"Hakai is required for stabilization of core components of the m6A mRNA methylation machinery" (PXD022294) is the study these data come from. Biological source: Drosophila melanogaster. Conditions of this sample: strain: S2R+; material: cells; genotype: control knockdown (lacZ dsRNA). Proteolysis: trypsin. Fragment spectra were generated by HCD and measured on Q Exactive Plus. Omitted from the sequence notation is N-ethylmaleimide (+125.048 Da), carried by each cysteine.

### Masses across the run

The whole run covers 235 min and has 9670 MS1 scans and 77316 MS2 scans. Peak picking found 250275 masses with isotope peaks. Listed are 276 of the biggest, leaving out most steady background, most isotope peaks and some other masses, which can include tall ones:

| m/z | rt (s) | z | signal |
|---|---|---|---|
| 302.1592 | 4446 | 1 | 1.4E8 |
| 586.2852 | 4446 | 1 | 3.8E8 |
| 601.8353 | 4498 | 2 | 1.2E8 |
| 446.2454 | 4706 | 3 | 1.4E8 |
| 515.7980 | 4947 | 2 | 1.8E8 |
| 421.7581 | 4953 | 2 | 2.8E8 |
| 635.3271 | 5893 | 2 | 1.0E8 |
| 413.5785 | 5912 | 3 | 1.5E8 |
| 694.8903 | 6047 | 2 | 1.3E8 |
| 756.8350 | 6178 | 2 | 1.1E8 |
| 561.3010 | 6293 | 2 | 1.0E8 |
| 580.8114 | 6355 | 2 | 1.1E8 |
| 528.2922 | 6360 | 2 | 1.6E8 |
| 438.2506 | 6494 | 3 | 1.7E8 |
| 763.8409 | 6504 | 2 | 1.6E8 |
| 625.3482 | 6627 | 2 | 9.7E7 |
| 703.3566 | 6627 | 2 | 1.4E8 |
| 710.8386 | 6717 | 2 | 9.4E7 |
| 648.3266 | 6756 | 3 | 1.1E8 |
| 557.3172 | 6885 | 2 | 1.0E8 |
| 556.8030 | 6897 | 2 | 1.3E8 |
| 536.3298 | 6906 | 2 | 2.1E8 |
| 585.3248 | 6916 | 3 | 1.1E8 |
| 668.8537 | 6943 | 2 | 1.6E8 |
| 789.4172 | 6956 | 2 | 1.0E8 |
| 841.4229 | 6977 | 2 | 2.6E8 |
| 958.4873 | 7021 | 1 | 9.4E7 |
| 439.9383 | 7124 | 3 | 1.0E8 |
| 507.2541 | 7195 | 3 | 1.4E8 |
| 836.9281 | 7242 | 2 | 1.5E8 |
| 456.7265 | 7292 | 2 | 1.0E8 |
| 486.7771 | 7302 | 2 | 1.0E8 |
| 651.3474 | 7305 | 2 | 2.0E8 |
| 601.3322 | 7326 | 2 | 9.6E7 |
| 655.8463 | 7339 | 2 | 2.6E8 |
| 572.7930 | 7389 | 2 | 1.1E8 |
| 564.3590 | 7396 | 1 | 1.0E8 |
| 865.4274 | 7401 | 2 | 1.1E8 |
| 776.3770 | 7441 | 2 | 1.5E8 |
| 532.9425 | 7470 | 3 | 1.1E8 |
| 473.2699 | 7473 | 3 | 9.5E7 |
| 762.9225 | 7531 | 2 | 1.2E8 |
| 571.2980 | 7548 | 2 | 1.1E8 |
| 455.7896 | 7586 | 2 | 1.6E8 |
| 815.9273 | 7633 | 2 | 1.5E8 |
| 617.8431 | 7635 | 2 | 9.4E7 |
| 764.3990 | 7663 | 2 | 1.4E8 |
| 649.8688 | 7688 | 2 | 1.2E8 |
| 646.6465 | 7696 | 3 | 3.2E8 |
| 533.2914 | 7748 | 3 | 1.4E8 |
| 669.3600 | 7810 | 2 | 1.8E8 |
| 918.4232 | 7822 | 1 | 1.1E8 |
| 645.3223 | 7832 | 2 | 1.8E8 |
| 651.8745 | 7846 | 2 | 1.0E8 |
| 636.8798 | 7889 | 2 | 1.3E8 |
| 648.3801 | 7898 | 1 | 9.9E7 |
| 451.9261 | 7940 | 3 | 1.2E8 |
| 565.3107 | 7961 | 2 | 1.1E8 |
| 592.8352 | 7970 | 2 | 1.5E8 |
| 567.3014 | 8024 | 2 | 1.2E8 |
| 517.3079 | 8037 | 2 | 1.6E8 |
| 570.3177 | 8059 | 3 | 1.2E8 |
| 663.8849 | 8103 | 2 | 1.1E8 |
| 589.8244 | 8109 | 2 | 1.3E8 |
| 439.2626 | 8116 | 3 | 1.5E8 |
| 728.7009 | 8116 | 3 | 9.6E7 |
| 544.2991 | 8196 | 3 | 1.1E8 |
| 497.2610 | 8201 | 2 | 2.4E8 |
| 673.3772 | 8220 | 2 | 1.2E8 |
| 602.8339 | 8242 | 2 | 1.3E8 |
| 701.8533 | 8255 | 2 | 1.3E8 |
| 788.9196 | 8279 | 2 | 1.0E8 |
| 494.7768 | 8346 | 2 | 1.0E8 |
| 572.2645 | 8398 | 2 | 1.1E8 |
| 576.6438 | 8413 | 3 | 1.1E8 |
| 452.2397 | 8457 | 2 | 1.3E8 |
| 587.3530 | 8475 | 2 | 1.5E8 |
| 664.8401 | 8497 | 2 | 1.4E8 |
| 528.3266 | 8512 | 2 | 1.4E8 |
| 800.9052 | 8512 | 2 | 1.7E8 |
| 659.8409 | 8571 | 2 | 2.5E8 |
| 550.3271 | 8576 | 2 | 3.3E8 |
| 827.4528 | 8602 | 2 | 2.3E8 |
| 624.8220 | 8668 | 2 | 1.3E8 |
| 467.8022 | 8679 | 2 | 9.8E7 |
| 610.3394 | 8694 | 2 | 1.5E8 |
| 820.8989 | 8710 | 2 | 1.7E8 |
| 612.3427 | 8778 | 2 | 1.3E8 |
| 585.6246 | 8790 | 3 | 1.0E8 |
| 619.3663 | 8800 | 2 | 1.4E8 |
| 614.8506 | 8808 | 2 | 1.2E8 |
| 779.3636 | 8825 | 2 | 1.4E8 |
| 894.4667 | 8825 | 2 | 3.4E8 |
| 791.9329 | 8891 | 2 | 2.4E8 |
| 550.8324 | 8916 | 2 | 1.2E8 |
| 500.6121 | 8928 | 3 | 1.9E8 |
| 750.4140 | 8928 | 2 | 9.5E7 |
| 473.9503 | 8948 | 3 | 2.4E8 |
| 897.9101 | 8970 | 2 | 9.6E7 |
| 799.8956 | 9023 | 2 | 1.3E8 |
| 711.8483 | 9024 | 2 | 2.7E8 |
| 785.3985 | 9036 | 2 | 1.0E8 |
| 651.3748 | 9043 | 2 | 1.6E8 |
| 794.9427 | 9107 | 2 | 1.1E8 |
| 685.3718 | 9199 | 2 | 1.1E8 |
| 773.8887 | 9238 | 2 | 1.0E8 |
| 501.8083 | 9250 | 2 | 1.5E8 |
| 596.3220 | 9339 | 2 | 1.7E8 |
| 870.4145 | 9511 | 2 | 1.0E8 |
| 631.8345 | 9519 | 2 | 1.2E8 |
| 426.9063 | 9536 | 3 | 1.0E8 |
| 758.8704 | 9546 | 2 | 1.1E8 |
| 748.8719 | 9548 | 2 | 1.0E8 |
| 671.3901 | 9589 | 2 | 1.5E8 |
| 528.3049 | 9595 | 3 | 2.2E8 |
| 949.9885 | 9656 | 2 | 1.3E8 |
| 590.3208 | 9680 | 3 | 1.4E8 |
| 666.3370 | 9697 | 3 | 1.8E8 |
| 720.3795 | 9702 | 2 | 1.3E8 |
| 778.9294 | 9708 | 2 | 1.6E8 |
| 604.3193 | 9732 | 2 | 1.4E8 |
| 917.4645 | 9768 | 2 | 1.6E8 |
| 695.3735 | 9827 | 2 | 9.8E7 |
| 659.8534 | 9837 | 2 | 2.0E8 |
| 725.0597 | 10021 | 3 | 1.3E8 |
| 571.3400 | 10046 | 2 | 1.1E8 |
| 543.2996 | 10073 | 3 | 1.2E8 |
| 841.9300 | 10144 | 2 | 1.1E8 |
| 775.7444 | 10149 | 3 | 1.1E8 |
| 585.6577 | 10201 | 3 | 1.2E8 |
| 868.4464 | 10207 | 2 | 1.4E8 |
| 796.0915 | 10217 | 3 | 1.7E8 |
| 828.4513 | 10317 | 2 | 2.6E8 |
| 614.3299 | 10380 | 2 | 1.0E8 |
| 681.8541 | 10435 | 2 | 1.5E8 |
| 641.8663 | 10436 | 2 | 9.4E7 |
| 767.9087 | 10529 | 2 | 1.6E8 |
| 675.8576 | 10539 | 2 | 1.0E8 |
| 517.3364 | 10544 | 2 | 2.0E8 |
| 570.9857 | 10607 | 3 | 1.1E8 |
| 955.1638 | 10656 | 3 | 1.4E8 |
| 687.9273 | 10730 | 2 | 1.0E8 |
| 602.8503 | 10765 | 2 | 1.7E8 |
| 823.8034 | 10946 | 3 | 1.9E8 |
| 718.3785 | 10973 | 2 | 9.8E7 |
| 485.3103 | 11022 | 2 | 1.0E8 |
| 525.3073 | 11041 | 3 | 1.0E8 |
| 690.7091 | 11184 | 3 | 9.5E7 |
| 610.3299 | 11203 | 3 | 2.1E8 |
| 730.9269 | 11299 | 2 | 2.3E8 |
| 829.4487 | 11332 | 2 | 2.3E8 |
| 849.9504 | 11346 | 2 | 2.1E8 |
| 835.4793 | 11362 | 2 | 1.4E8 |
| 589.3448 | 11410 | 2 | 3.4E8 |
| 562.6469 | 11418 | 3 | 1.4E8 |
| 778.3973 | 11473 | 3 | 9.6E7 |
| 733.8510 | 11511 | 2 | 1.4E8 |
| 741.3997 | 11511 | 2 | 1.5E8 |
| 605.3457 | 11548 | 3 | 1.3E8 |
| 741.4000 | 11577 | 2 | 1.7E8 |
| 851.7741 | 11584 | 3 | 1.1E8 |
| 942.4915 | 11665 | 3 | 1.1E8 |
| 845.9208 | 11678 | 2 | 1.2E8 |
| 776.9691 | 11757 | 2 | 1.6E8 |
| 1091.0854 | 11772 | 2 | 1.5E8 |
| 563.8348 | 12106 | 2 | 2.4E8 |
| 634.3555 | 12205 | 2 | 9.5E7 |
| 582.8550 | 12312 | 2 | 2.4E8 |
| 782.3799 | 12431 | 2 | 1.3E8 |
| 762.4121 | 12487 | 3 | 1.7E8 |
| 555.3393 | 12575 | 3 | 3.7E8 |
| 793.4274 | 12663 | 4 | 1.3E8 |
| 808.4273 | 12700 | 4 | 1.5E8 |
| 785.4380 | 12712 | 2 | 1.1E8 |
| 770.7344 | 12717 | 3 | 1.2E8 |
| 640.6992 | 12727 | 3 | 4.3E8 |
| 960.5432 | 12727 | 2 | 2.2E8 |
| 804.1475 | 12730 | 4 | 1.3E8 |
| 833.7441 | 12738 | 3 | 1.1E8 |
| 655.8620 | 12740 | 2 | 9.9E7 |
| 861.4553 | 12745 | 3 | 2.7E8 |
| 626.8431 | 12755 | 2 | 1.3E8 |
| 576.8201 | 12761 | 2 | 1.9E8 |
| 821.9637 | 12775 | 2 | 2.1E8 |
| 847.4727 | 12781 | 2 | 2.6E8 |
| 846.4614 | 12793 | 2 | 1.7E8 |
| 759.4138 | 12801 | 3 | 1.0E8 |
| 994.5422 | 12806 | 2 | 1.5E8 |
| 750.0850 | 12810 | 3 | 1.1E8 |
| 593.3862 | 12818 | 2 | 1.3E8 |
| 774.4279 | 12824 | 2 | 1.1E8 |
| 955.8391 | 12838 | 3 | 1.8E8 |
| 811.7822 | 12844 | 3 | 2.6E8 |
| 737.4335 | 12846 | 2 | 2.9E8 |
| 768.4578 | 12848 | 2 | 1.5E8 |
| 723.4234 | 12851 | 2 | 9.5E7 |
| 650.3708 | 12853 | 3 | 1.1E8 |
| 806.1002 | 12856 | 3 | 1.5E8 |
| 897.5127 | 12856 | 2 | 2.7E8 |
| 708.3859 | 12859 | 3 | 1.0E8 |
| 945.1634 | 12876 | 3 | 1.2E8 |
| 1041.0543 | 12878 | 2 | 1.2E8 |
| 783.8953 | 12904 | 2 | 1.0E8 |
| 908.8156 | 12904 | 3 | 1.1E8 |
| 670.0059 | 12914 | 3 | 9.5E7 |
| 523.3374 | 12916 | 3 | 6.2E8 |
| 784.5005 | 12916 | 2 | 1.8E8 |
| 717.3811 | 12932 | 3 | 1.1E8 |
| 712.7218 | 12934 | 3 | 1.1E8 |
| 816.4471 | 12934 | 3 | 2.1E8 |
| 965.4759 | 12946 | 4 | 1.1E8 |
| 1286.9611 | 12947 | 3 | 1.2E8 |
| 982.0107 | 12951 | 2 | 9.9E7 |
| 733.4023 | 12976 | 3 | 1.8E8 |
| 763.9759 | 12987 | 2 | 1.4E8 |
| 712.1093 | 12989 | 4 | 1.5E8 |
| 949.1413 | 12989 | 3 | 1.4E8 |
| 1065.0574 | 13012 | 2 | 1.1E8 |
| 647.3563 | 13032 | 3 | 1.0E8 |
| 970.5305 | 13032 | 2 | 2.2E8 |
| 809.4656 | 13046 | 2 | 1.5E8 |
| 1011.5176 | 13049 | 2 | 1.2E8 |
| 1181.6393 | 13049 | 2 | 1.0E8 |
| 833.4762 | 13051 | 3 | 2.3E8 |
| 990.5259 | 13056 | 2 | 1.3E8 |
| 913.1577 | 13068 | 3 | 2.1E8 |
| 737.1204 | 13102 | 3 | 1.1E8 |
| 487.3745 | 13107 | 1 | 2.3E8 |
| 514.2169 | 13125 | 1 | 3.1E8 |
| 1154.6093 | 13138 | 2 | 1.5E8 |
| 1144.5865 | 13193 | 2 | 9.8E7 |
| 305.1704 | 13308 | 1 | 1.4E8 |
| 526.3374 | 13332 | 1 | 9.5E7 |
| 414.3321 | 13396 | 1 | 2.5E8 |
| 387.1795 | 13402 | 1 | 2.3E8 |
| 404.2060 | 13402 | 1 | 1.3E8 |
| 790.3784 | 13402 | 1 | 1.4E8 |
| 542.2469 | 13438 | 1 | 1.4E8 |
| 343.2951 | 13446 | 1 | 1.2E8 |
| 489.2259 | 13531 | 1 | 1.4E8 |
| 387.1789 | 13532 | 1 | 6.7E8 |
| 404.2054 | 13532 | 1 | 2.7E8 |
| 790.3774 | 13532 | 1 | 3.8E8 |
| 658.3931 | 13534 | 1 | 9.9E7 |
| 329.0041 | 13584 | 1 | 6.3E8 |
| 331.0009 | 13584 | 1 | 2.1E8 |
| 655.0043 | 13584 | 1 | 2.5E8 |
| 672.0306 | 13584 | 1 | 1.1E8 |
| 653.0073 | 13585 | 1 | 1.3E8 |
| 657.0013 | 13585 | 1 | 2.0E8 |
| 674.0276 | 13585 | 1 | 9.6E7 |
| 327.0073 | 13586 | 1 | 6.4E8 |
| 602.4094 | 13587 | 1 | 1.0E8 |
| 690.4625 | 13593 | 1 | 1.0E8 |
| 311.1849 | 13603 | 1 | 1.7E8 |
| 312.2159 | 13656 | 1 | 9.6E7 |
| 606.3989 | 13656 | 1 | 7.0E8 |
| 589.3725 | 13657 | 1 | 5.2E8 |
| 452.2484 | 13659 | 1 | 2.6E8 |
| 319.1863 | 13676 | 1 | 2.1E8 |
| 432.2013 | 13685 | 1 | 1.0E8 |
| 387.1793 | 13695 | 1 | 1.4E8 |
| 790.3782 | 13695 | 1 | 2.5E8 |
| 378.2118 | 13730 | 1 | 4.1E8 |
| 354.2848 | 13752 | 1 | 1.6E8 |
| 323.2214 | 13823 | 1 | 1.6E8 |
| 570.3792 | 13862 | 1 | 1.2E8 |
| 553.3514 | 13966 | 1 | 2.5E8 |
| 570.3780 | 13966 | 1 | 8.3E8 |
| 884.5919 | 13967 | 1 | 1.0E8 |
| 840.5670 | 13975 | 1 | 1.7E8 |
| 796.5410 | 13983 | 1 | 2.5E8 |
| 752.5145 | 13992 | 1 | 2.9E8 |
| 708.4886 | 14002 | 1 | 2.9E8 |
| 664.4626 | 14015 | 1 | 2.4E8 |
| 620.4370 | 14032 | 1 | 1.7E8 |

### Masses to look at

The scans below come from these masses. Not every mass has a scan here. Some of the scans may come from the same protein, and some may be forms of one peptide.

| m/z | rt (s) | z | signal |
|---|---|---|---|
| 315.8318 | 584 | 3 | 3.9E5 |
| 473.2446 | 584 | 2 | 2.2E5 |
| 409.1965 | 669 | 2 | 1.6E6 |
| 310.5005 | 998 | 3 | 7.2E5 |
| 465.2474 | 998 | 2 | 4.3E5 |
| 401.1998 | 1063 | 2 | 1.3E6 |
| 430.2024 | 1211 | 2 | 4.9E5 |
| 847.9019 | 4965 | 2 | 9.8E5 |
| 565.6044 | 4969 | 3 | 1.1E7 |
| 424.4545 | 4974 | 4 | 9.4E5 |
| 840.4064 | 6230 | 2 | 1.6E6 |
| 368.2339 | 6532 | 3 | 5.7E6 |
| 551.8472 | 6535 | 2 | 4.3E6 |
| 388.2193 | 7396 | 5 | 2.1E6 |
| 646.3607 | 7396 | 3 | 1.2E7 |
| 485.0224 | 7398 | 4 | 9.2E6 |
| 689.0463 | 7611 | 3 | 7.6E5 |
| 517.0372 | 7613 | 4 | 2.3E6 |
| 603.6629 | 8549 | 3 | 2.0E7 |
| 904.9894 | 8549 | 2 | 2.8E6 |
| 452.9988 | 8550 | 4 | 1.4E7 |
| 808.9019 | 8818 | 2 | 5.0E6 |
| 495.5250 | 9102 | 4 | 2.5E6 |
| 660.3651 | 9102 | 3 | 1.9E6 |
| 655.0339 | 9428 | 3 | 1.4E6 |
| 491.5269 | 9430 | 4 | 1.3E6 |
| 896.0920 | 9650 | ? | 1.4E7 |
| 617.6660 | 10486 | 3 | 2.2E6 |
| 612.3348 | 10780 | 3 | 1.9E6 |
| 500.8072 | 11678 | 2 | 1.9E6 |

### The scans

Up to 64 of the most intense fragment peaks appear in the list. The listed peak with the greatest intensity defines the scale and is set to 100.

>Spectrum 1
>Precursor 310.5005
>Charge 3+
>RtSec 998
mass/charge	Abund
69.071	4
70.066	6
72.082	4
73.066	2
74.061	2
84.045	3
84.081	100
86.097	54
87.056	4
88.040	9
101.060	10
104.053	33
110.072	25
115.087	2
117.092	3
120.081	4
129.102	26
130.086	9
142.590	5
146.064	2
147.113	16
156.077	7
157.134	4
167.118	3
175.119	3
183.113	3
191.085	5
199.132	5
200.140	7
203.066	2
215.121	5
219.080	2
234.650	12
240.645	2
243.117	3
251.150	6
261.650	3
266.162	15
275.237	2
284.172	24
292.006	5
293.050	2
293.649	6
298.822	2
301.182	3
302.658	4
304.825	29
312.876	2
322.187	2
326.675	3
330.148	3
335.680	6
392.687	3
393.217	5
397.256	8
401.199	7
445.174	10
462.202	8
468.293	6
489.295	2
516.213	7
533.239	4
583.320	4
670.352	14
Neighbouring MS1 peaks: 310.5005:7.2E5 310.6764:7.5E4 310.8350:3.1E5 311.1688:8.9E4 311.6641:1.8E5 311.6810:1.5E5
Interpretation: KMSDAIHK
P(correct): 0.99
From: ATP-citrate synthase (Acly, Q7KN85)
Fragment ions:
147.113  y1
74.061  y1 2+
284.172  y2
142.590  y2 2+
397.256  y3
199.132  y3 2+
468.293  y4
234.650  y4 2+
583.320  y5
670.352  y6
335.680  y6 2+
401.199  y7 2+
462.202  b4
533.239  b5
129.102  y1-H2O
130.086  y1-NH3
266.162  y2-H2O
326.675  y6-H2O 2+
392.687  y7-NH3 2+
243.117  b2-NH3
330.148  b3-NH3
445.174  b4-NH3
516.213  b5-NH3
304.825  precursor-NH3 3+
191.085  MS-CO internal
203.066  SD internal
219.080  MS internal
251.150  IH internal
322.187  AIH internal
84.081  imm(K-NH3)
86.097  imm(L/I)
88.040  imm(D)
104.053  imm(M)
110.072  imm(H)

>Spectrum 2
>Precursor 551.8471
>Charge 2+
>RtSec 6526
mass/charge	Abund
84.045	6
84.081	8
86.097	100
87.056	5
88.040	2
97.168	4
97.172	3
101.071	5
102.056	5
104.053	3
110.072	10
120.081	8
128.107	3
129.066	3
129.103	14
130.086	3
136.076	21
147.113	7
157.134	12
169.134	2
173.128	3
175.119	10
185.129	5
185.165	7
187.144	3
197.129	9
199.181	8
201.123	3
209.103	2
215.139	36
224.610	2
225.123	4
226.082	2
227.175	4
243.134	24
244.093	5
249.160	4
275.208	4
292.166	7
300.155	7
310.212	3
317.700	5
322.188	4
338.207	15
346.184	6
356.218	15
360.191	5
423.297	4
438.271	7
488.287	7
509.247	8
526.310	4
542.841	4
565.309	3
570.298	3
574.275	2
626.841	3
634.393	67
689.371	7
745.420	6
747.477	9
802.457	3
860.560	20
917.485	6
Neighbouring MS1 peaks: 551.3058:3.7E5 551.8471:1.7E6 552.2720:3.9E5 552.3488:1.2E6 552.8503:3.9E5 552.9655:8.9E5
Interpretation: EILIPVYKK
P(correct): 0.99
From: ATP-citrate synthase (Acly, Q7KN85)
Fragment ions:
147.113  y1
275.208  y2
438.271  y3
634.393  y5
317.700  y5 2+
747.477  y6
860.560  y7
243.134  b2
356.218  b3
129.103  y1-H2O
130.086  y1-NH3
225.123  b2-H2O
338.207  b3-H2O
102.056  a1
215.139  a2
542.841  precursor-H2O 2+
169.134  PV-CO internal
197.129  PV internal
199.181  IL-CO internal
227.175  IL internal
292.166  YK internal
310.212  IPV internal
360.191  PVY internal
423.297  LIPV internal
488.287  PVYK internal
84.045  imm(E-H2O)
84.081  imm(K-NH3)
86.097  imm(L/I)
136.076  imm(Y)

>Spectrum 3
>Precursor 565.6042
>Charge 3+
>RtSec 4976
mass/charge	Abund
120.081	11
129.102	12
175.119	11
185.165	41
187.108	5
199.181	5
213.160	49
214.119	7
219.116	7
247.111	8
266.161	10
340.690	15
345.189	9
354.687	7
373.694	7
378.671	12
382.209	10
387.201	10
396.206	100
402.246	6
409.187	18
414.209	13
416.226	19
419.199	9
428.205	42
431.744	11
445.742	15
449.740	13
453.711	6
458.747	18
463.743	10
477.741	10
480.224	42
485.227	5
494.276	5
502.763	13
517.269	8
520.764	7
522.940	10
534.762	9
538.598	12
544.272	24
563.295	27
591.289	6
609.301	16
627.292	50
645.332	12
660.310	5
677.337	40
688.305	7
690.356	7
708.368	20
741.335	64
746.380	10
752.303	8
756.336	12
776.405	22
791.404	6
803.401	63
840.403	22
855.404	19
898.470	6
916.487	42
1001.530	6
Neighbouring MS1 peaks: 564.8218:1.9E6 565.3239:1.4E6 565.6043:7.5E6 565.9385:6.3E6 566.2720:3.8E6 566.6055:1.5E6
Interpretation: HKEVDVM(+15.99)VNFASM(+15.99)R
P(correct): 0.99
From: ATP-citrate synthase (Acly, Q7KN85)
Fragment ions:
175.119  y1
409.187  y3
480.224  y4
627.292  y5
741.335  y6
840.403  y7
266.161  b2
494.276  b4
609.301  b5
708.368  b6
354.687  b6 2+
855.404  b7
428.205  b7 2+
477.741  b8 2+
534.762  b9 2+
345.189  y3-CH4SO
416.226  y4-CH4SO
563.295  y5-CH4SO
677.337  y6-CH4SO
776.405  y7-CH4SO
591.289  b5-H2O
690.356  b6-H2O
791.404  b7-CH4SO
419.199  b7-H2O 2+
544.272  precursor-CH4SO 3+
120.081  imm(F)

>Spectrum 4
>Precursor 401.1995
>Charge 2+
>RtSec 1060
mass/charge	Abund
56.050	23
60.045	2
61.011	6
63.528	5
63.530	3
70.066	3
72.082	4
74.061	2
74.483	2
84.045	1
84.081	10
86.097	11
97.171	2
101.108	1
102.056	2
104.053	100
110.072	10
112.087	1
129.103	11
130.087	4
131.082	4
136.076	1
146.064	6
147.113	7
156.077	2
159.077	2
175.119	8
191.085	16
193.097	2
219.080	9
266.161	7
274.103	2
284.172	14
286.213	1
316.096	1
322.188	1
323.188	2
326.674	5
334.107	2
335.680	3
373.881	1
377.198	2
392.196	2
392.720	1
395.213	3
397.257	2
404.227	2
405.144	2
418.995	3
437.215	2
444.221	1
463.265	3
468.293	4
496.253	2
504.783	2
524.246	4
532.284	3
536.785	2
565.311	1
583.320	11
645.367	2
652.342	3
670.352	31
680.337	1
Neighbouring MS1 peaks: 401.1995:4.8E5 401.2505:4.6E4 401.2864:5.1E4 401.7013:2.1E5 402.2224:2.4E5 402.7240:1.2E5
Relative to scan 1, this peptide measures about 128.10 Da lighter. The peaks in common include that scan's y1, y2, y3, y4, y5, y6 and y6 2+. Moved by the same mass: scan 1's b4 to 334.107 (b3 here), b5 to 405.144 (b4 here).
Interpretation: MSDAIHK
P(correct): 0.99
From: ATP-citrate synthase (Acly, Q7KN85)
Fragment ions:
147.113  y1
284.172  y2
397.257  y3
468.293  y4
583.320  y5
670.352  y6
335.680  y6 2+
219.080  b2
334.107  b3
405.144  b4
129.103  y1-H2O
130.087  y1-NH3
266.161  y2-H2O
565.311  y5-H2O
652.342  y6-H2O
326.674  y6-H2O 2+
316.096  b3-H2O
191.085  a2
392.196  precursor-H2O 2+
274.103  SDA internal
322.188  AIH internal
437.215  DAIH internal
60.045  imm(S)
84.081  imm(K-NH3)
86.097  imm(L/I)
101.108  imm(K)
104.053  imm(M)
110.072  imm(H)

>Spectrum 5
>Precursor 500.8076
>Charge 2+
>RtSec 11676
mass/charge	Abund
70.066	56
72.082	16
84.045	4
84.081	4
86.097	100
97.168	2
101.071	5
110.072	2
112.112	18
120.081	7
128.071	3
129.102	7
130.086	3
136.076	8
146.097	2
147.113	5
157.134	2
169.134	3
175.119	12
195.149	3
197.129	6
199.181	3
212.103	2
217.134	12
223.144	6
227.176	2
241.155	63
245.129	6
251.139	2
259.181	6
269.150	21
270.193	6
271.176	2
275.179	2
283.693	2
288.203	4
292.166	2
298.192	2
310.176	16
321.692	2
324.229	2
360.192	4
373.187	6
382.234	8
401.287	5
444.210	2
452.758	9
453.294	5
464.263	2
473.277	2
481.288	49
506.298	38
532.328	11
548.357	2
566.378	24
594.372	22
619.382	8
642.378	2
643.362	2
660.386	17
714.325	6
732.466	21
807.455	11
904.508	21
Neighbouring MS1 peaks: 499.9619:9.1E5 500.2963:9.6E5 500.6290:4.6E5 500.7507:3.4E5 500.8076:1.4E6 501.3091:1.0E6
Interpretation: (+26.02)-EILIPVYK
P(correct): 0.85
From: ATP-citrate synthase (Acly, Q7KN85)
Fragment ions:
147.113  y1
310.176  y2
506.298  y4
619.382  y5
732.466  y6
269.150  b2
382.234  b3
129.102  y1-H2O
130.086  y1-NH3
292.166  y2-H2O
251.139  b2-H2O
128.071  a1
241.155  a2
169.134  PV-CO internal
197.129  PV internal
199.181  IL-CO internal
227.176  IL internal
324.229  LIP internal
360.192  PVY internal
473.277  IPVY internal
70.066  imm(P)
72.082  imm(V)
84.045  imm(E-H2O)
84.081  imm(K-NH3)
86.097  imm(L/I)
136.076  imm(Y)

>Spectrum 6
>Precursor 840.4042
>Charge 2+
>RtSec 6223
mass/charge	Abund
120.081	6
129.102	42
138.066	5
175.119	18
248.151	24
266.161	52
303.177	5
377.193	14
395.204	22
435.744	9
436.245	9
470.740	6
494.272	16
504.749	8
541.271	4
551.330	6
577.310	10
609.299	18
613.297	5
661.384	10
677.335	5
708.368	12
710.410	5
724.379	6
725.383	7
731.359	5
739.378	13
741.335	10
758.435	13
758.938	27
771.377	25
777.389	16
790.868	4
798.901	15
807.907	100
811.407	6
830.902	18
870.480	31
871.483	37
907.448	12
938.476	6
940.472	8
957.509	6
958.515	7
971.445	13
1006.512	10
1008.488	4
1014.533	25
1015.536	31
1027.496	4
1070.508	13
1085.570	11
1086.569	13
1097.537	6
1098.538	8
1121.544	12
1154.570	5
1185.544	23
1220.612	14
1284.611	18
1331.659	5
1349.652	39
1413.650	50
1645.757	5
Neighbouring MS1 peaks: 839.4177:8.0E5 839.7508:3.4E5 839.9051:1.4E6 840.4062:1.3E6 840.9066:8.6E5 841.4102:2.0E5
Interpretation: HKEVDVMVNFASM(+15.99)R isolated at M+1
P(correct): 0.99
From: ATP-citrate synthase (Acly, Q7KN85)
Fragment ions:
175.119  y1
741.335  y6
971.445  y8
1070.508  y9
1185.544  y10
1284.611  y11
1413.650  y12
771.377  y13 2+
266.161  b2
395.204  b3
494.272  b4
609.299  b5
708.368  b6
938.476  b8
677.335  y6-CH4SO
907.448  y8-CH4SO
1006.512  y9-CH4SO
1121.544  y10-CH4SO
1220.612  y11-CH4SO
1349.652  y12-CH4SO
739.378  y13-CH4SO 2+
248.151  b2-H2O
377.193  b3-H2O
807.907  precursor-CH4SO 2+
830.902  precursor-H2O 2+
120.081  imm(F)

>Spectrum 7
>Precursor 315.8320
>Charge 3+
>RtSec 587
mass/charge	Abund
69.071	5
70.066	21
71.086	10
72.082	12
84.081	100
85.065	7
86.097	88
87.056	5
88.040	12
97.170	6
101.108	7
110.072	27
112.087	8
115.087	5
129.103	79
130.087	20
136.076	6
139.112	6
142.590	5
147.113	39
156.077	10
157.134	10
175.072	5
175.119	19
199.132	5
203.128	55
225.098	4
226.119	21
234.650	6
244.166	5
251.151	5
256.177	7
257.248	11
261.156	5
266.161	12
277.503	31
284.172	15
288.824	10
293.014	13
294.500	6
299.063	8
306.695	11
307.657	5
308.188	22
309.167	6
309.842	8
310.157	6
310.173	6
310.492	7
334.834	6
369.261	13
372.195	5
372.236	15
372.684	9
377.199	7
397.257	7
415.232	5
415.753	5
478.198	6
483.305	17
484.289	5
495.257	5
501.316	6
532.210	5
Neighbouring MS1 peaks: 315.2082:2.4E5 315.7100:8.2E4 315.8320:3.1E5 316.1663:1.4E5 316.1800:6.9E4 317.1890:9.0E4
Compared with scan 1, this peptide measures about 15.99 Da heavier. The peaks in common include scan 1's y1, y2, y2 2+, y3, y3 2+ and y4 2+. Shifted by that mass: scan 1's b4 to 478.198.
Interpretation: KM(+15.99)SDAIHK
P(correct): 0.99
From: ATP-citrate synthase (Acly, Q7KN85)
Fragment ions:
147.113  y1
284.172  y2
142.590  y2 2+
397.257  y3
199.132  y3 2+
234.650  y4 2+
478.198  b4
129.103  y1-H2O
130.087  y1-NH3
266.161  y2-H2O
532.210  b5-NH3
101.108  a1
294.500  precursor-CH4SO 3+
310.157  precursor-NH3 3+
84.081  imm(K-NH3)
86.097  imm(L/I)
88.040  imm(D)
110.072  imm(H)
310.492  precursor-NH3 3+ iso1

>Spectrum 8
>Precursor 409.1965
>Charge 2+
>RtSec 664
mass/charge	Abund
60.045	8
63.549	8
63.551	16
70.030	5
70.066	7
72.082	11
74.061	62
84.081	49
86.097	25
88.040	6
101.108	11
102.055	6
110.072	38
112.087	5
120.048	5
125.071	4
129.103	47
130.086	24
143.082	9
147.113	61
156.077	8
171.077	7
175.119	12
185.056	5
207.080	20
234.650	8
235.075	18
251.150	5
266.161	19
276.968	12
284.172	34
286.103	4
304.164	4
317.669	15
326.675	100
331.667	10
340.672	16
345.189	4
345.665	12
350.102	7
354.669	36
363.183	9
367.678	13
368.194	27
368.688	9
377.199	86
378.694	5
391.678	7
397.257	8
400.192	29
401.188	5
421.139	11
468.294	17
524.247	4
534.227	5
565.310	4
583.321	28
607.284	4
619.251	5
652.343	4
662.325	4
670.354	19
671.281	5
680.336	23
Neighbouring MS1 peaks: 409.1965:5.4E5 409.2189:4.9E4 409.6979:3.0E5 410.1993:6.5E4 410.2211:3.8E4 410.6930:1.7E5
Compared with scan 4, this peptide measures about 15.99 Da heavier. Recurring here: scan 4's y1, y2, y3, y4, y5 and y6. Shifted by that mass: that scan's b2 to 235.075, b3 to 350.102, b4 to 421.139.
Interpretation: M(+15.99)SDAIHK
P(correct): 0.99
From: ATP-citrate synthase (Acly, Q7KN85)
Fragment ions:
147.113  y1
284.172  y2
397.257  y3
468.294  y4
234.650  y4 2+
583.321  y5
670.354  y6
235.075  b2
350.102  b3
421.139  b4
534.227  b5
671.281  b6
129.103  y1-H2O
130.086  y1-NH3
266.161  y2-H2O
565.310  y5-H2O
652.343  y6-H2O
326.675  y6-H2O 2+
171.077  b2-CH4SO
286.103  b3-CH4SO
607.284  b6-CH4SO
120.048  a1
207.080  a2
377.199  precursor-CH4SO 2+
400.192  precursor-H2O 2+
251.150  IH internal
60.045  imm(S)
84.081  imm(K-NH3)
86.097  imm(L/I)
88.040  imm(D)
101.108  imm(K)
110.072  imm(H)

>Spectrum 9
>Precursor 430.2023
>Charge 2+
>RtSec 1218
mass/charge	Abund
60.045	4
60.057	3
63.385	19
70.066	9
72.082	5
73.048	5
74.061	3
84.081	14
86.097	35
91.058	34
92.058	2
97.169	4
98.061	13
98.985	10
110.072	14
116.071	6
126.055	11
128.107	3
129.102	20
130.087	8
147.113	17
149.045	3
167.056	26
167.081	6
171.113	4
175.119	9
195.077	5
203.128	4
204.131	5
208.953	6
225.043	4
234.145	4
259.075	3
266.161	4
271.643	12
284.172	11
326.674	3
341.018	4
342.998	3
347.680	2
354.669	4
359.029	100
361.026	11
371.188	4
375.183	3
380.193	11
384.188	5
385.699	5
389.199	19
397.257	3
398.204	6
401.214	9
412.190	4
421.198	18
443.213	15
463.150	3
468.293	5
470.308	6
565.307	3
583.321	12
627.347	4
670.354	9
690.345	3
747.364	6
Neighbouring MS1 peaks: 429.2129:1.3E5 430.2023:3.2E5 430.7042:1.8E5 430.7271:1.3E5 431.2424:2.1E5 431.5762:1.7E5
Relative to scan 8, this peptide measures about 42.01 Da heavier. The peaks in common include scan 8's y1, y2, y3, y4, y5 and y6. Shifted by that mass: that scan's b4 to 463.150.
Interpretation: (+42.01)-M(+15.99)SDAIHK
P(correct): 0.90
From: ATP-citrate synthase (Acly, Q7KN85)
Fragment ions:
147.113  y1
284.172  y2
397.257  y3
468.293  y4
583.321  y5
670.354  y6
463.150  b4
129.102  y1-H2O
130.087  y1-NH3
266.161  y2-H2O
565.307  y5-H2O
326.674  y6-H2O 2+
259.075  b2-H2O
398.204  precursor-CH4SO 2+
421.198  precursor-H2O 2+
60.045  imm(S)
84.081  imm(K-NH3)
86.097  imm(L/I)
110.072  imm(H)

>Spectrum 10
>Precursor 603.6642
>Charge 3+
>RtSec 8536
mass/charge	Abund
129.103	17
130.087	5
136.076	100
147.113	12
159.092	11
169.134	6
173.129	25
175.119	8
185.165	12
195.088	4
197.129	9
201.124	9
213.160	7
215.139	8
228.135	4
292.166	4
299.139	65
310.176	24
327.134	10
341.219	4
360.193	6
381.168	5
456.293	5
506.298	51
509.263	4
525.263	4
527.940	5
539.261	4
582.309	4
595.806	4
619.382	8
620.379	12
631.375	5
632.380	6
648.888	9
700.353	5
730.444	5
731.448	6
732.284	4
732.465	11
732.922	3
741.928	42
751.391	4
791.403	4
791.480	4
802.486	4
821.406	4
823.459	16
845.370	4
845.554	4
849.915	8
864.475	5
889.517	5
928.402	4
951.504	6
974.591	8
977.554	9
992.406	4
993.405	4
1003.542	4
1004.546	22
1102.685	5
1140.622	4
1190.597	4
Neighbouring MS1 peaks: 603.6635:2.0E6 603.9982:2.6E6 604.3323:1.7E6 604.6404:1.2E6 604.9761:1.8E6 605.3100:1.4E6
Compared with scan 5, the neutral mass is about 808.37 Da heavier. Recurring here: that scan's y1, y2, y4, y5 and y6. Moved by the same mass: scan 5's b3 to 1190.597 (b9 here).
Interpretation: YYWGHKEILIPVYK
P(correct): 0.99
From: ATP-citrate synthase (Acly, Q7KN85)
Fragment ions:
147.113  y1
310.176  y2
506.298  y4
619.382  y5
732.465  y6
845.554  y7
974.591  y8
1102.685  y9
620.379  y10 2+
648.888  y11 2+
741.928  y12 2+
823.459  y13 2+
327.134  b2
539.261  b8 2+
1190.597  b9
595.806  b9 2+
129.103  y1-H2O
130.087  y1-NH3
292.166  y2-H2O
732.922  y12-H2O 2+
299.139  a2
169.134  PV-CO internal
195.088  GH internal
197.129  PV internal
360.193  PVY internal
381.168  WGH internal
509.263  WGHK internal
136.076  imm(Y)
159.092  imm(W)

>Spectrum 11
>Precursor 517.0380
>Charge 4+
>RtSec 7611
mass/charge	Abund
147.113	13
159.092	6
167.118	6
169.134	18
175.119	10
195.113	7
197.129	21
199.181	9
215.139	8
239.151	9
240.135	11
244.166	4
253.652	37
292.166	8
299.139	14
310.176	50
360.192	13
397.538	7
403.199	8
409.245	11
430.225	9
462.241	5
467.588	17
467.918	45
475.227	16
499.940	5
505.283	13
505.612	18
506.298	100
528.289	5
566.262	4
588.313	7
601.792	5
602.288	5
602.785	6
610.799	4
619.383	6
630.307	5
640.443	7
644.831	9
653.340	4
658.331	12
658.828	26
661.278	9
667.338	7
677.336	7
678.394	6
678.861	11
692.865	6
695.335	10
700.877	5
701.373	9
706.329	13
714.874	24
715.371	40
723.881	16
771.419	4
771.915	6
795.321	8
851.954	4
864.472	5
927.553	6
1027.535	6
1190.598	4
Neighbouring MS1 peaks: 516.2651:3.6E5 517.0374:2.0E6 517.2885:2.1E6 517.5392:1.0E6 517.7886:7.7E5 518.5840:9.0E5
Compared with scan 10, the neutral mass is about 256.15 Da heavier. Recurring here: scan 10's y1, y2, y4 and y5. Shifted by that mass, divided by the ion's charge: scan 10's b8 2+ to 667.338 (b10 2+ here), b9 2+ to 723.881 (b11 2+ here).
Interpretation: QKYYWGHKEILIPVYK
P(correct): 0.90
From: ATP-citrate synthase (Acly, Q7KN85)
Fragment ions:
147.113  y1
310.176  y2
409.245  y3
506.298  y4
253.652  y4 2+
619.383  y5
610.799  b9 2+
667.338  b10 2+
723.881  b11 2+
292.166  y2-H2O
239.151  b2-H2O
240.135  b2-NH3
403.199  b3-NH3
566.262  b4-NH3
601.792  b9-H2O 2+
602.288  b9-NH3 2+
658.331  b10-H2O 2+
658.828  b10-NH3 2+
714.874  b11-H2O 2+
715.371  b11-NH3 2+
771.419  b12-H2O 2+
771.915  b12-NH3 2+
169.134  PV-CO internal
197.129  PV internal
360.192  PVY internal
159.092  imm(W)
602.785  b9-NH3 2+ iso1

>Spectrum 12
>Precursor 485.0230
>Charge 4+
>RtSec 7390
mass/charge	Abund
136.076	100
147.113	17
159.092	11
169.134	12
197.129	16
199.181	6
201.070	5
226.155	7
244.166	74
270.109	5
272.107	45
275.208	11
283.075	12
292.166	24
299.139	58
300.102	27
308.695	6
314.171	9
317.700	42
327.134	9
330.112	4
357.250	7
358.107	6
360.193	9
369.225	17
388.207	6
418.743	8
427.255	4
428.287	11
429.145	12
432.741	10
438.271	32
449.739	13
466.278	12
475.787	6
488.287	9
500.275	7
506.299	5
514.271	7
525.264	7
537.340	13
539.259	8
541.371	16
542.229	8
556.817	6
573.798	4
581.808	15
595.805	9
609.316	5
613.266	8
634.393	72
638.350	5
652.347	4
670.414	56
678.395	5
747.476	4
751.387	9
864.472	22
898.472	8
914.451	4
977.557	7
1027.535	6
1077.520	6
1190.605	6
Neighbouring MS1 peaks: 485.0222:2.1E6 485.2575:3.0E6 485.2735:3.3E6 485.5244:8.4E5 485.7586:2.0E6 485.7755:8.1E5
Relative to scan 10, this peptide measures about 128.09 Da heavier. Shared peaks include that scan's b2, b8 2+, b9, b9 2+ and y1. Moved by the same mass: scan 10's y2 to 438.271 (y3 here), y4 to 634.393 (y5 here), y5 to 747.476 (y6 here).
Interpretation: YYWGHKEILIPVYKK
P(correct): 0.99
From: ATP-citrate synthase (Acly, Q7KN85)
Fragment ions:
147.113  y1
275.208  y2
438.271  y3
537.340  y4
634.393  y5
317.700  y5 2+
747.476  y6
327.134  b2
1077.520  b8
539.259  b8 2+
1190.605  b9
595.805  b9 2+
652.347  b10 2+
299.139  a2
169.134  PV-CO internal
197.129  PV internal
292.166  YK internal
360.193  PVY internal
488.287  PVYK internal
136.076  imm(Y)
159.092  imm(W)

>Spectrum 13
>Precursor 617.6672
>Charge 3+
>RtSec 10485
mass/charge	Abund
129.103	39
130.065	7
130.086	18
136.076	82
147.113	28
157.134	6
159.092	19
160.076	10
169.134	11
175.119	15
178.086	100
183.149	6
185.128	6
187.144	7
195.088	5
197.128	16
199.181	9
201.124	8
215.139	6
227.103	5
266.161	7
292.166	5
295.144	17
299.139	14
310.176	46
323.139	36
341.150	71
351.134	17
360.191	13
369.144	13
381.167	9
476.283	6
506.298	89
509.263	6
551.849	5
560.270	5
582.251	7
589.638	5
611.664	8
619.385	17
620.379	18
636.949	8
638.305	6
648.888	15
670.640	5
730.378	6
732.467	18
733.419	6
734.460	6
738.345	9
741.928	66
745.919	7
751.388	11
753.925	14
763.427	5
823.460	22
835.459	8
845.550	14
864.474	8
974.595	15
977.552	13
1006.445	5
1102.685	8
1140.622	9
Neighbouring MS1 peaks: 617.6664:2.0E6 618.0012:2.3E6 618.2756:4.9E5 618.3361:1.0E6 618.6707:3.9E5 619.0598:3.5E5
Against scan 10, the neutral mass is about 42.01 Da heavier. Shared peaks include scan 10's y6, y7, y8, y9, y10 2+, y11 2+, y12 2+ and y13 2+. Shifted by that mass, divided by the ion's charge: that scan's b2 to 369.144, b8 2+ to 560.270.
Interpretation: (+42.01)-YYWGHKEILIPVYK
P(correct): 0.85
From: ATP-citrate synthase (Acly, Q7KN85)
Fragment ions:
147.113  y1
310.176  y2
506.298  y4
619.385  y5
732.467  y6
845.550  y7
974.595  y8
1102.685  y9
551.849  y9 2+
620.379  y10 2+
648.888  y11 2+
741.928  y12 2+
823.460  y13 2+
369.144  b2
1006.445  b7
560.270  b8 2+
129.103  y1-H2O
130.086  y1-NH3
292.166  y2-H2O
733.419  y12-NH3 2+
351.134  b2-H2O
178.086  a1
341.150  a2
611.664  precursor-H2O 3+
169.134  PV-CO internal
195.088  GH internal
197.128  PV internal
266.161  HK internal
360.191  PVY internal
381.167  WGH internal
509.263  WGHK internal
136.076  imm(Y)
159.092  imm(W)

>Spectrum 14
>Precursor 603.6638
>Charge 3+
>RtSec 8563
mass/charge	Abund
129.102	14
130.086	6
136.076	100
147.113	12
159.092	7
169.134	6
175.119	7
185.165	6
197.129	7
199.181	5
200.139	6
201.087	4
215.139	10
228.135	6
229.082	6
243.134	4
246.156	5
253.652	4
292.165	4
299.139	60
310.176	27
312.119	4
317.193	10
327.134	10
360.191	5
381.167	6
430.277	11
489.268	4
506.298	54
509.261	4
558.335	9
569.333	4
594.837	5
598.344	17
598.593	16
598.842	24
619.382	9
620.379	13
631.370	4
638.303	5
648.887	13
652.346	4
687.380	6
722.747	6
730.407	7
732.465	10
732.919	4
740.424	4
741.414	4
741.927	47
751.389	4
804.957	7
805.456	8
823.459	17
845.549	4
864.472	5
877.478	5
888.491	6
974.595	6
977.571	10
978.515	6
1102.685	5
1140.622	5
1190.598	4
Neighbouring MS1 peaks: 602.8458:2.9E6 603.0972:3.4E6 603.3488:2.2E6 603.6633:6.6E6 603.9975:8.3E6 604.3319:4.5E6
Same precursor as scan 10 and at about the same time. The peaks in common include that scan's y6, y7, y8, y9, y10 2+, y11 2+, y12 2+ and y13 2+.
Interpretation: YYWGHKEILIPVYK
P(correct): 0.99
From: ATP-citrate synthase (Acly, Q7KN85)
Fragment ions:
147.113  y1
310.176  y2
506.298  y4
253.652  y4 2+
619.382  y5
732.465  y6
845.549  y7
974.595  y8
1102.685  y9
620.379  y10 2+
648.887  y11 2+
741.927  y12 2+
823.459  y13 2+
327.134  b2
1190.598  b9
652.346  b10 2+
129.102  y1-H2O
130.086  y1-NH3
292.165  y2-H2O
489.268  y4-NH3
732.919  y12-H2O 2+
299.139  a2
169.134  PV-CO internal
197.129  PV internal
215.139  EI-CO internal
243.134  EI internal
360.191  PVY internal
381.167  WGH internal
509.261  WGHK internal
136.076  imm(Y)
159.092  imm(W)

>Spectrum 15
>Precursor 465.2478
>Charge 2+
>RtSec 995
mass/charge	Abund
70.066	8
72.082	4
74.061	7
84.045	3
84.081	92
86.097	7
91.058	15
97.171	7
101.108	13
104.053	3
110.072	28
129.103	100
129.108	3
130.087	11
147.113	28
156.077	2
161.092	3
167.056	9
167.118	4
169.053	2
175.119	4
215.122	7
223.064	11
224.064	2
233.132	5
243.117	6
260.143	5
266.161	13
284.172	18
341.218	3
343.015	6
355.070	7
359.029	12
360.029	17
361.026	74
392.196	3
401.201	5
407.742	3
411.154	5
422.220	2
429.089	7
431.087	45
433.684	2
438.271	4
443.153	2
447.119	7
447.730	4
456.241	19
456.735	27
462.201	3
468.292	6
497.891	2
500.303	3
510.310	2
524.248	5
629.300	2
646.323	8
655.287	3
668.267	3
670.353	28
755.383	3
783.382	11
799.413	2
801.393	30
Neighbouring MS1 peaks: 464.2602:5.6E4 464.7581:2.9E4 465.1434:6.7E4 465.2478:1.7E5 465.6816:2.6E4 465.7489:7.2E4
Same neutral mass as scan 1, in a different charge state and at about the same time. The peaks in common include scan 1's b4, y1, y2, y4, y6 and y7 2+.
Interpretation: KMSDAIHK
P(correct): 0.99
From: ATP-citrate synthase (Acly, Q7KN85)
Fragment ions:
147.113  y1
284.172  y2
468.292  y4
670.353  y6
801.393  y7
401.201  y7 2+
260.143  b2
462.201  b4
646.323  b6
783.382  b7
392.196  b7 2+
129.103  y1-H2O
130.087  y1-NH3
266.161  y2-H2O
243.117  b2-NH3
629.300  b6-NH3
101.108  a1
755.383  a7
456.241  precursor-H2O 2+
456.735  precursor-NH3 2+
84.081  imm(K-NH3)
86.097  imm(L/I)
104.053  imm(M)
110.072  imm(H)

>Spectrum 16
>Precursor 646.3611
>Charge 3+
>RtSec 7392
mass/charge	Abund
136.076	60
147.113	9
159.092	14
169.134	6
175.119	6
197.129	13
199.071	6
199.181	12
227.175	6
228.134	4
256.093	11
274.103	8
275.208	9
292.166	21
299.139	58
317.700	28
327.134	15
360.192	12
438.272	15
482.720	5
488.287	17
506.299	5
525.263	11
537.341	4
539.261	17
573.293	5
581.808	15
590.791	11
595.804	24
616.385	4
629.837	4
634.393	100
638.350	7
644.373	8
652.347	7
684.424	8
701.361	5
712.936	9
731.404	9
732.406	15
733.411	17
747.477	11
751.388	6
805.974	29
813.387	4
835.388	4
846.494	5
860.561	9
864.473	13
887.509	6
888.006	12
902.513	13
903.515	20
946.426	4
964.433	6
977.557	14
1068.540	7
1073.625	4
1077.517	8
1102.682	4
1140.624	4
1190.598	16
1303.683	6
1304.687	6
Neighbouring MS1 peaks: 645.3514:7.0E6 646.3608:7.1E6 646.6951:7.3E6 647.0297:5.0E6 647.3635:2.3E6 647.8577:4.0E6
The same neutral mass as scan 12, at another charge and at about the same time. Recurring here: that scan's b10 2+, y1, y2, y3, y4, y5, y5 2+ and y6.
Interpretation: YYWGHKEILIPVYKK
P(correct): 0.99
From: ATP-citrate synthase (Acly, Q7KN85)
Fragment ions:
147.113  y1
275.208  y2
438.272  y3
537.341  y4
634.393  y5
317.700  y5 2+
747.477  y6
860.561  y7
1102.682  y9
684.424  y11 2+
712.936  y12 2+
805.974  y13 2+
887.509  y14 2+
327.134  b2
835.388  b6
964.433  b7
482.720  b7 2+
1077.517  b8
539.261  b8 2+
1190.598  b9
595.804  b9 2+
1303.683  b10
652.347  b10 2+
946.426  b7-H2O
299.139  a2
169.134  PV-CO internal
197.129  PV internal
199.181  IL-CO internal
227.175  IL internal
292.166  YK internal
360.192  PVY internal
488.287  PVYK internal
136.076  imm(Y)
159.092  imm(W)
888.006  y14 2+ iso1
1304.687  b10 iso1

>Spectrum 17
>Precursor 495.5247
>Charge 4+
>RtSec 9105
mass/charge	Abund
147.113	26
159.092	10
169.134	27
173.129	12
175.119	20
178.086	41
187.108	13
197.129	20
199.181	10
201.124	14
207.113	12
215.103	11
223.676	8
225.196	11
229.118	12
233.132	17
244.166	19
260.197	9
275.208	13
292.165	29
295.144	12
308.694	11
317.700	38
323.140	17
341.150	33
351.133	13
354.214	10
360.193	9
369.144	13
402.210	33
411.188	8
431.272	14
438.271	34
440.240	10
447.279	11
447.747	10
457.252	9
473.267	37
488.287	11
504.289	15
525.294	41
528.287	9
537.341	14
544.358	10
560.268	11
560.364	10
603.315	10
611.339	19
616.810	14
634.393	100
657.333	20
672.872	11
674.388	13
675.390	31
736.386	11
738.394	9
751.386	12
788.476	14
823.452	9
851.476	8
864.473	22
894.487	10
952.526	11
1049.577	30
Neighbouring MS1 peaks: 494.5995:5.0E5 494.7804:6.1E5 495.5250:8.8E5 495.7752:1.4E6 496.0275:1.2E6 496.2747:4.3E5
Against scan 12, this peptide measures about 42.01 Da heavier. Recurring here: scan 12's y1, y2, y3, y4, y5 and y5 2+. Moved by the same mass, divided by the ion's charge: scan 12's b2 to 369.144, b8 2+ to 560.268, b9 2+ to 616.810.
Interpretation: (+42.01)-YYWGHKEILIPVYKK
P(correct): 0.85
From: ATP-citrate synthase (Acly, Q7KN85)
Fragment ions:
147.113  y1
275.208  y2
438.271  y3
537.341  y4
634.393  y5
317.700  y5 2+
369.144  b2
560.268  b8 2+
616.810  b9 2+
351.133  b2-H2O
178.086  a1
341.150  a2
360.193  PVY internal
488.287  PVYK internal
159.092  imm(W)

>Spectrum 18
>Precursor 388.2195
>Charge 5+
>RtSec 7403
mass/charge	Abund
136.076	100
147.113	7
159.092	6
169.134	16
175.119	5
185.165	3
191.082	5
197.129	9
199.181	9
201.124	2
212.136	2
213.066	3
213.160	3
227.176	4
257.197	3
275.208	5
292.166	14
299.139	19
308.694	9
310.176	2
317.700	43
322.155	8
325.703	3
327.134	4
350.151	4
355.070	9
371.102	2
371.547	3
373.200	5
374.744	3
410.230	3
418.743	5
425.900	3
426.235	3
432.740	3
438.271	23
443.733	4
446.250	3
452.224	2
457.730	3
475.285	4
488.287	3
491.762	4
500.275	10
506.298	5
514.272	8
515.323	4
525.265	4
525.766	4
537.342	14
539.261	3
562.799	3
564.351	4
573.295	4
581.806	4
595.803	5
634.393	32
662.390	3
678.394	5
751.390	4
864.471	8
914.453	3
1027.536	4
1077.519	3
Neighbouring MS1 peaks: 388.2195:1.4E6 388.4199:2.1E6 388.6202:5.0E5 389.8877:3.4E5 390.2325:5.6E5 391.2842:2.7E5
Same neutral mass as scan 16, at another charge and at about the same time. The peaks in common include that scan's b8 2+, b9 2+, y1, y2, y3, y4, y5 and y5 2+.
Interpretation: YYWGHKEILIPVYKK
P(correct): 0.99
From: ATP-citrate synthase (Acly, Q7KN85)
Fragment ions:
147.113  y1
275.208  y2
438.271  y3
537.342  y4
634.393  y5
317.700  y5 2+
212.136  y5 3+
327.134  b2
1077.519  b8
539.261  b8 2+
595.803  b9 2+
257.197  y2-H2O
299.139  a2
169.134  PV-CO internal
197.129  PV internal
199.181  IL-CO internal
227.176  IL internal
292.166  YK internal
322.155  YW-CO internal
350.151  YW internal
452.224  GHKE internal
488.287  PVYK internal
136.076  imm(Y)
159.092  imm(W)

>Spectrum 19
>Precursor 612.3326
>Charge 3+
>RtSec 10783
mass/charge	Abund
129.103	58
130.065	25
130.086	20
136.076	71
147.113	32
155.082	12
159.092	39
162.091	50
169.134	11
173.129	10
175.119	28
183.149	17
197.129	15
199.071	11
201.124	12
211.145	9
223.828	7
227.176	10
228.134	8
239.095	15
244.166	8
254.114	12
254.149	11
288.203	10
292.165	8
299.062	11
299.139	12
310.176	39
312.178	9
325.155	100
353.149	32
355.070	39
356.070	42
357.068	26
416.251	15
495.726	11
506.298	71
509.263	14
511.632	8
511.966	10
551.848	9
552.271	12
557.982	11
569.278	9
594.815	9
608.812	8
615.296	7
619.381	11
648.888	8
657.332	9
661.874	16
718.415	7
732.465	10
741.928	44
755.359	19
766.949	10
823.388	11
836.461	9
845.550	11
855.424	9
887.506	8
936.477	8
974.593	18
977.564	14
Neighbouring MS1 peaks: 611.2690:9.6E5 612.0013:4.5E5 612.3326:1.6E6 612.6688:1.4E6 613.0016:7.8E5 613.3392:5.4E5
Relative to scan 10, the neutral mass is about 26.01 Da heavier. Recurring here: that scan's y2, y4, y5, y6, y7, y8, y11 2+ and y12 2+. Moved by the same mass, divided by the ion's charge: that scan's b2 to 353.149, b8 2+ to 552.271, b9 2+ to 608.812.
Interpretation: (+26.02)-YYWGHKEILIPVYK
P(correct): 0.75
From: ATP-citrate synthase (Acly, Q7KN85), if the peptide is right
Fragment ions:
147.113  y1
310.176  y2
506.298  y4
619.381  y5
732.465  y6
845.550  y7
974.593  y8
551.848  y9 2+
648.888  y11 2+
741.928  y12 2+
353.149  b2
495.726  b7 2+
552.271  b8 2+
608.812  b9 2+
129.103  y1-H2O
130.086  y1-NH3
292.165  y2-H2O
162.091  a1
325.155  a2
169.134  PV-CO internal
183.149  IP-CO internal
197.129  PV internal
211.145  IP internal
227.176  IL internal
509.263  WGHK internal
136.076  imm(Y)
159.092  imm(W)

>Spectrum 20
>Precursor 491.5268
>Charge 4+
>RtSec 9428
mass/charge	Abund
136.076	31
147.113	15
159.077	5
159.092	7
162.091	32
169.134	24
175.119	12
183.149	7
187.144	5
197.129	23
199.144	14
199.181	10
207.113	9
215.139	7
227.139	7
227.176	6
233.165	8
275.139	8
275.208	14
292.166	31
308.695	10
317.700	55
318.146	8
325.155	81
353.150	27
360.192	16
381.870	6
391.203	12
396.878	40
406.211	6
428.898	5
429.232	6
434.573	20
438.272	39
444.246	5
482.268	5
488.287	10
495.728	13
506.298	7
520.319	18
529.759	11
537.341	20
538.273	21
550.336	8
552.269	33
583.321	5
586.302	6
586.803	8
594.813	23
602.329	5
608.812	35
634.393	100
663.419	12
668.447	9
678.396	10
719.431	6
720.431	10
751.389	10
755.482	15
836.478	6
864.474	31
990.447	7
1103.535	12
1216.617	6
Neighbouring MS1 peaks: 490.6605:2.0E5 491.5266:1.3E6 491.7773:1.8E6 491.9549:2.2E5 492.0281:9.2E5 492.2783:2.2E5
Relative to scan 12, the neutral mass is about 26.02 Da heavier. Shared peaks include scan 12's y1, y2, y3, y4, y5 and y5 2+. Moved by the same mass, divided by the ion's charge: scan 12's b2 to 353.150, b8 to 1103.535, b8 2+ to 552.269, b9 to 1216.617, b9 2+ to 608.812.
Interpretation: (+26.02)-YYWGHKEILIPVYKK
P(correct): 0.85
From: ATP-citrate synthase (Acly, Q7KN85)
Fragment ions:
147.113  y1
275.208  y2
438.272  y3
537.341  y4
634.393  y5
317.700  y5 2+
353.150  b2
990.447  b7
495.728  b7 2+
1103.535  b8
552.269  b8 2+
1216.617  b9
608.812  b9 2+
406.211  b9 3+
520.319  y4-NH3
162.091  a1
325.155  a2
169.134  PV-CO internal
197.129  PV internal
199.181  IL-CO internal
227.176  IL internal
292.166  YK internal
360.192  PVY internal
488.287  PVYK internal
136.076  imm(Y)
159.092  imm(W)

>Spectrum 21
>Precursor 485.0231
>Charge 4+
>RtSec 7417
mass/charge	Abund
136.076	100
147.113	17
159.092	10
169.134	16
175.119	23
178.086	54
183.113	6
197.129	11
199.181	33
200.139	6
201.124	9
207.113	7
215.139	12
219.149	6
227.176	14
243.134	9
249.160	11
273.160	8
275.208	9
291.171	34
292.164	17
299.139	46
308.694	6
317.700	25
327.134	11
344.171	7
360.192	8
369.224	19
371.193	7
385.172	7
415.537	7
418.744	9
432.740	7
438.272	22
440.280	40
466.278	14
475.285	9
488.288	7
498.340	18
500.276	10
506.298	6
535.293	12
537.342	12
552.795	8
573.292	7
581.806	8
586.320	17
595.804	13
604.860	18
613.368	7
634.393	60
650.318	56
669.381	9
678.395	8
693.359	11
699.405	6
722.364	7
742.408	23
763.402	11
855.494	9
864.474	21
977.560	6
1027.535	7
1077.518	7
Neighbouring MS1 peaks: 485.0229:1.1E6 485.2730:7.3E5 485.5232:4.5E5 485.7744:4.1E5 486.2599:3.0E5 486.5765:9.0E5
Same precursor as scan 12 and at about the same time. Shared peaks include that scan's b8, b9 2+, y1, y2, y3, y4, y5 and y5 2+.
Interpretation: YYWGHKEILIPVYKK
P(correct): 0.99
From: ATP-citrate synthase (Acly, Q7KN85)
Fragment ions:
147.113  y1
275.208  y2
438.272  y3
537.342  y4
634.393  y5
317.700  y5 2+
327.134  b2
1077.518  b8
595.804  b9 2+
299.139  a2
360.192  PVY internal
488.288  PVYK internal
136.076  imm(Y)
159.092  imm(W)

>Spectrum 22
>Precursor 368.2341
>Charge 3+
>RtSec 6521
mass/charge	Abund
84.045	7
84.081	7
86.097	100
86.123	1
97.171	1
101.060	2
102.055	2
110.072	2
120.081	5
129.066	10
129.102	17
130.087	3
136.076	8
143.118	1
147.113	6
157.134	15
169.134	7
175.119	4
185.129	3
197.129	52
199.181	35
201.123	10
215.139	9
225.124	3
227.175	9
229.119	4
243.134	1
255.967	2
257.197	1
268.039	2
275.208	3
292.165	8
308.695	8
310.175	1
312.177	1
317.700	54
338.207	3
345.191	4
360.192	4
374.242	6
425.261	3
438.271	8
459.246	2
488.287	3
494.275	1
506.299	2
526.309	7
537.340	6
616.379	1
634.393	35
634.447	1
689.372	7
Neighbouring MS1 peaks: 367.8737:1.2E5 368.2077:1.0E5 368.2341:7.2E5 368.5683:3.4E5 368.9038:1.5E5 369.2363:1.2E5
Same neutral mass as scan 2, at another charge and at about the same time. Shared peaks include scan 2's b2, y1, y2, y3, y5 and y5 2+.
Interpretation: EILIPVYKK
P(correct): 0.99
From: ATP-citrate synthase (Acly, Q7KN85)
Fragment ions:
147.113  y1
275.208  y2
438.271  y3
537.340  y4
634.393  y5
317.700  y5 2+
374.242  y6 2+
243.134  b2
129.102  y1-H2O
130.087  y1-NH3
257.197  y2-H2O
225.124  b2-H2O
338.207  b3-H2O
102.055  a1
215.139  a2
169.134  PV-CO internal
197.129  PV internal
199.181  IL-CO internal
227.175  IL internal
292.165  YK internal
360.192  PVY internal
488.287  PVYK internal
84.045  imm(E-H2O)
84.081  imm(K-NH3)
86.097  imm(L/I)
136.076  imm(Y)

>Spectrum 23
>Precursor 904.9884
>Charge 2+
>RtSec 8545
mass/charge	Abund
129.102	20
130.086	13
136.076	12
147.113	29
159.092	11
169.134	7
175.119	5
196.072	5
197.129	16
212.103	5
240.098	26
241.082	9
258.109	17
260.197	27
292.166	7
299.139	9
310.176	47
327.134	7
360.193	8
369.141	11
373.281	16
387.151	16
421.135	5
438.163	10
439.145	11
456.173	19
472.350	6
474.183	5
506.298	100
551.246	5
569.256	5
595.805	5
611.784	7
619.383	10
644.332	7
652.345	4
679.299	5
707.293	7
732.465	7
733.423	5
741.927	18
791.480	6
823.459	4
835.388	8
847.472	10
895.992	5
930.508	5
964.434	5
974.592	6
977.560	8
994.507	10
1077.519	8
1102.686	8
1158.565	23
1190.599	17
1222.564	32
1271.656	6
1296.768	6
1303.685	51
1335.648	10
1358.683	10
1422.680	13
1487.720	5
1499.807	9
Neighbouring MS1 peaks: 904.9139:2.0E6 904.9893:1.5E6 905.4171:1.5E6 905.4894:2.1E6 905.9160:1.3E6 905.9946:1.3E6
Same neutral mass as scan 14, in a different charge state and at about the same time. The peaks in common include scan 14's y2, y4, y5, y6, y8, y9, y12 2+ and y13 2+.
Interpretation: YYWGHKEILIPVYK
P(correct): 0.99
From: ATP-citrate synthase (Acly, Q7KN85)
Fragment ions:
147.113  y1
310.176  y2
506.298  y4
619.383  y5
732.465  y6
974.592  y8
1102.686  y9
1296.768  y11
741.927  y12 2+
823.459  y13 2+
327.134  b2
707.293  b5
835.388  b6
964.434  b7
1077.519  b8
1190.599  b9
595.805  b9 2+
1303.685  b10
652.345  b10 2+
1499.807  b12
129.102  y1-H2O
130.086  y1-NH3
292.166  y2-H2O
299.139  a2
679.299  a5
895.992  precursor-H2O 2+
169.134  PV-CO internal
197.129  PV internal
360.193  PVY internal
136.076  imm(Y)
159.092  imm(W)

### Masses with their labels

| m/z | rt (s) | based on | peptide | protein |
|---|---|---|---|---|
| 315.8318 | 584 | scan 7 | KM(+15.99)SDAIHK | Acly |
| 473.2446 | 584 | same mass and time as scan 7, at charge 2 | KM(+15.99)SDAIHK | Acly |
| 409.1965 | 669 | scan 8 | M(+15.99)SDAIHK | Acly |
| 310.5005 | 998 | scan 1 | KMSDAIHK | Acly |
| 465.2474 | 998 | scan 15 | KMSDAIHK | Acly |
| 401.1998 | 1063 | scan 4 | MSDAIHK | Acly |
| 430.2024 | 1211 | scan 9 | (+42.01)-M(+15.99)SDAIHK | Acly |
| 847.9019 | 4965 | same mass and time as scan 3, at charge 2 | HKEVDVM(+15.99)VNFASM(+15.99)R | Acly |
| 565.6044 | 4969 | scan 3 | HKEVDVM(+15.99)VNFASM(+15.99)R | Acly |
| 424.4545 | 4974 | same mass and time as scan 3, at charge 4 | HKEVDVM(+15.99)VNFASM(+15.99)R | Acly |
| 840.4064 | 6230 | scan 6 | HKEVDVMVNFASM(+15.99)R isolated at M+1 | Acly |
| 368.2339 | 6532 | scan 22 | EILIPVYKK | Acly |
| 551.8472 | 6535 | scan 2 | EILIPVYKK | Acly |
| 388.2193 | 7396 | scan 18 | YYWGHKEILIPVYKK | Acly |
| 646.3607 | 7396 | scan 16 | YYWGHKEILIPVYKK | Acly |
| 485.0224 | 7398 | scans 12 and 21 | YYWGHKEILIPVYKK | Acly |
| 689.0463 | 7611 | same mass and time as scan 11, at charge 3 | QKYYWGHKEILIPVYK | Acly |
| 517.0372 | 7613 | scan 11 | QKYYWGHKEILIPVYK | Acly |
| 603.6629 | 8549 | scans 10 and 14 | YYWGHKEILIPVYK | Acly |
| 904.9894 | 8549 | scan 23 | YYWGHKEILIPVYK | Acly |
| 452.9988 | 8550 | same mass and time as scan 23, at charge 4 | YYWGHKEILIPVYK | Acly |
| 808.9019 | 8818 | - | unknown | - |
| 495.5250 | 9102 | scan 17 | (+42.01)-YYWGHKEILIPVYKK | Acly |
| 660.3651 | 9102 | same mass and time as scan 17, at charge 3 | (+42.01)-YYWGHKEILIPVYKK | Acly |
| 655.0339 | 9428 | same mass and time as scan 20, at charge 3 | (+26.02)-YYWGHKEILIPVYKK | Acly |
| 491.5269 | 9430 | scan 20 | (+26.02)-YYWGHKEILIPVYKK | Acly |
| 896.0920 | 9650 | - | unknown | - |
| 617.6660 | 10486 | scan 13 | (+42.01)-YYWGHKEILIPVYK | Acly |
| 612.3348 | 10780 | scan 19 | (+26.02)-YYWGHKEILIPVYK (uncertain) | Acly, if the peptide is right |
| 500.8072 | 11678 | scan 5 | (+26.02)-EILIPVYK | Acly |

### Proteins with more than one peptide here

- Scans 1, 2, 3, 4, 5, 6, 7, 8, 9, 10, 11, 12, 13, 14, 15, 16, 17, 18, 20, 21, 22 and 23: 8 peptides of ATP-citrate synthase (Acly, Q7KN85). These scans cover residues 551-588 of its 1112 residues. Scan 19 may belong here too.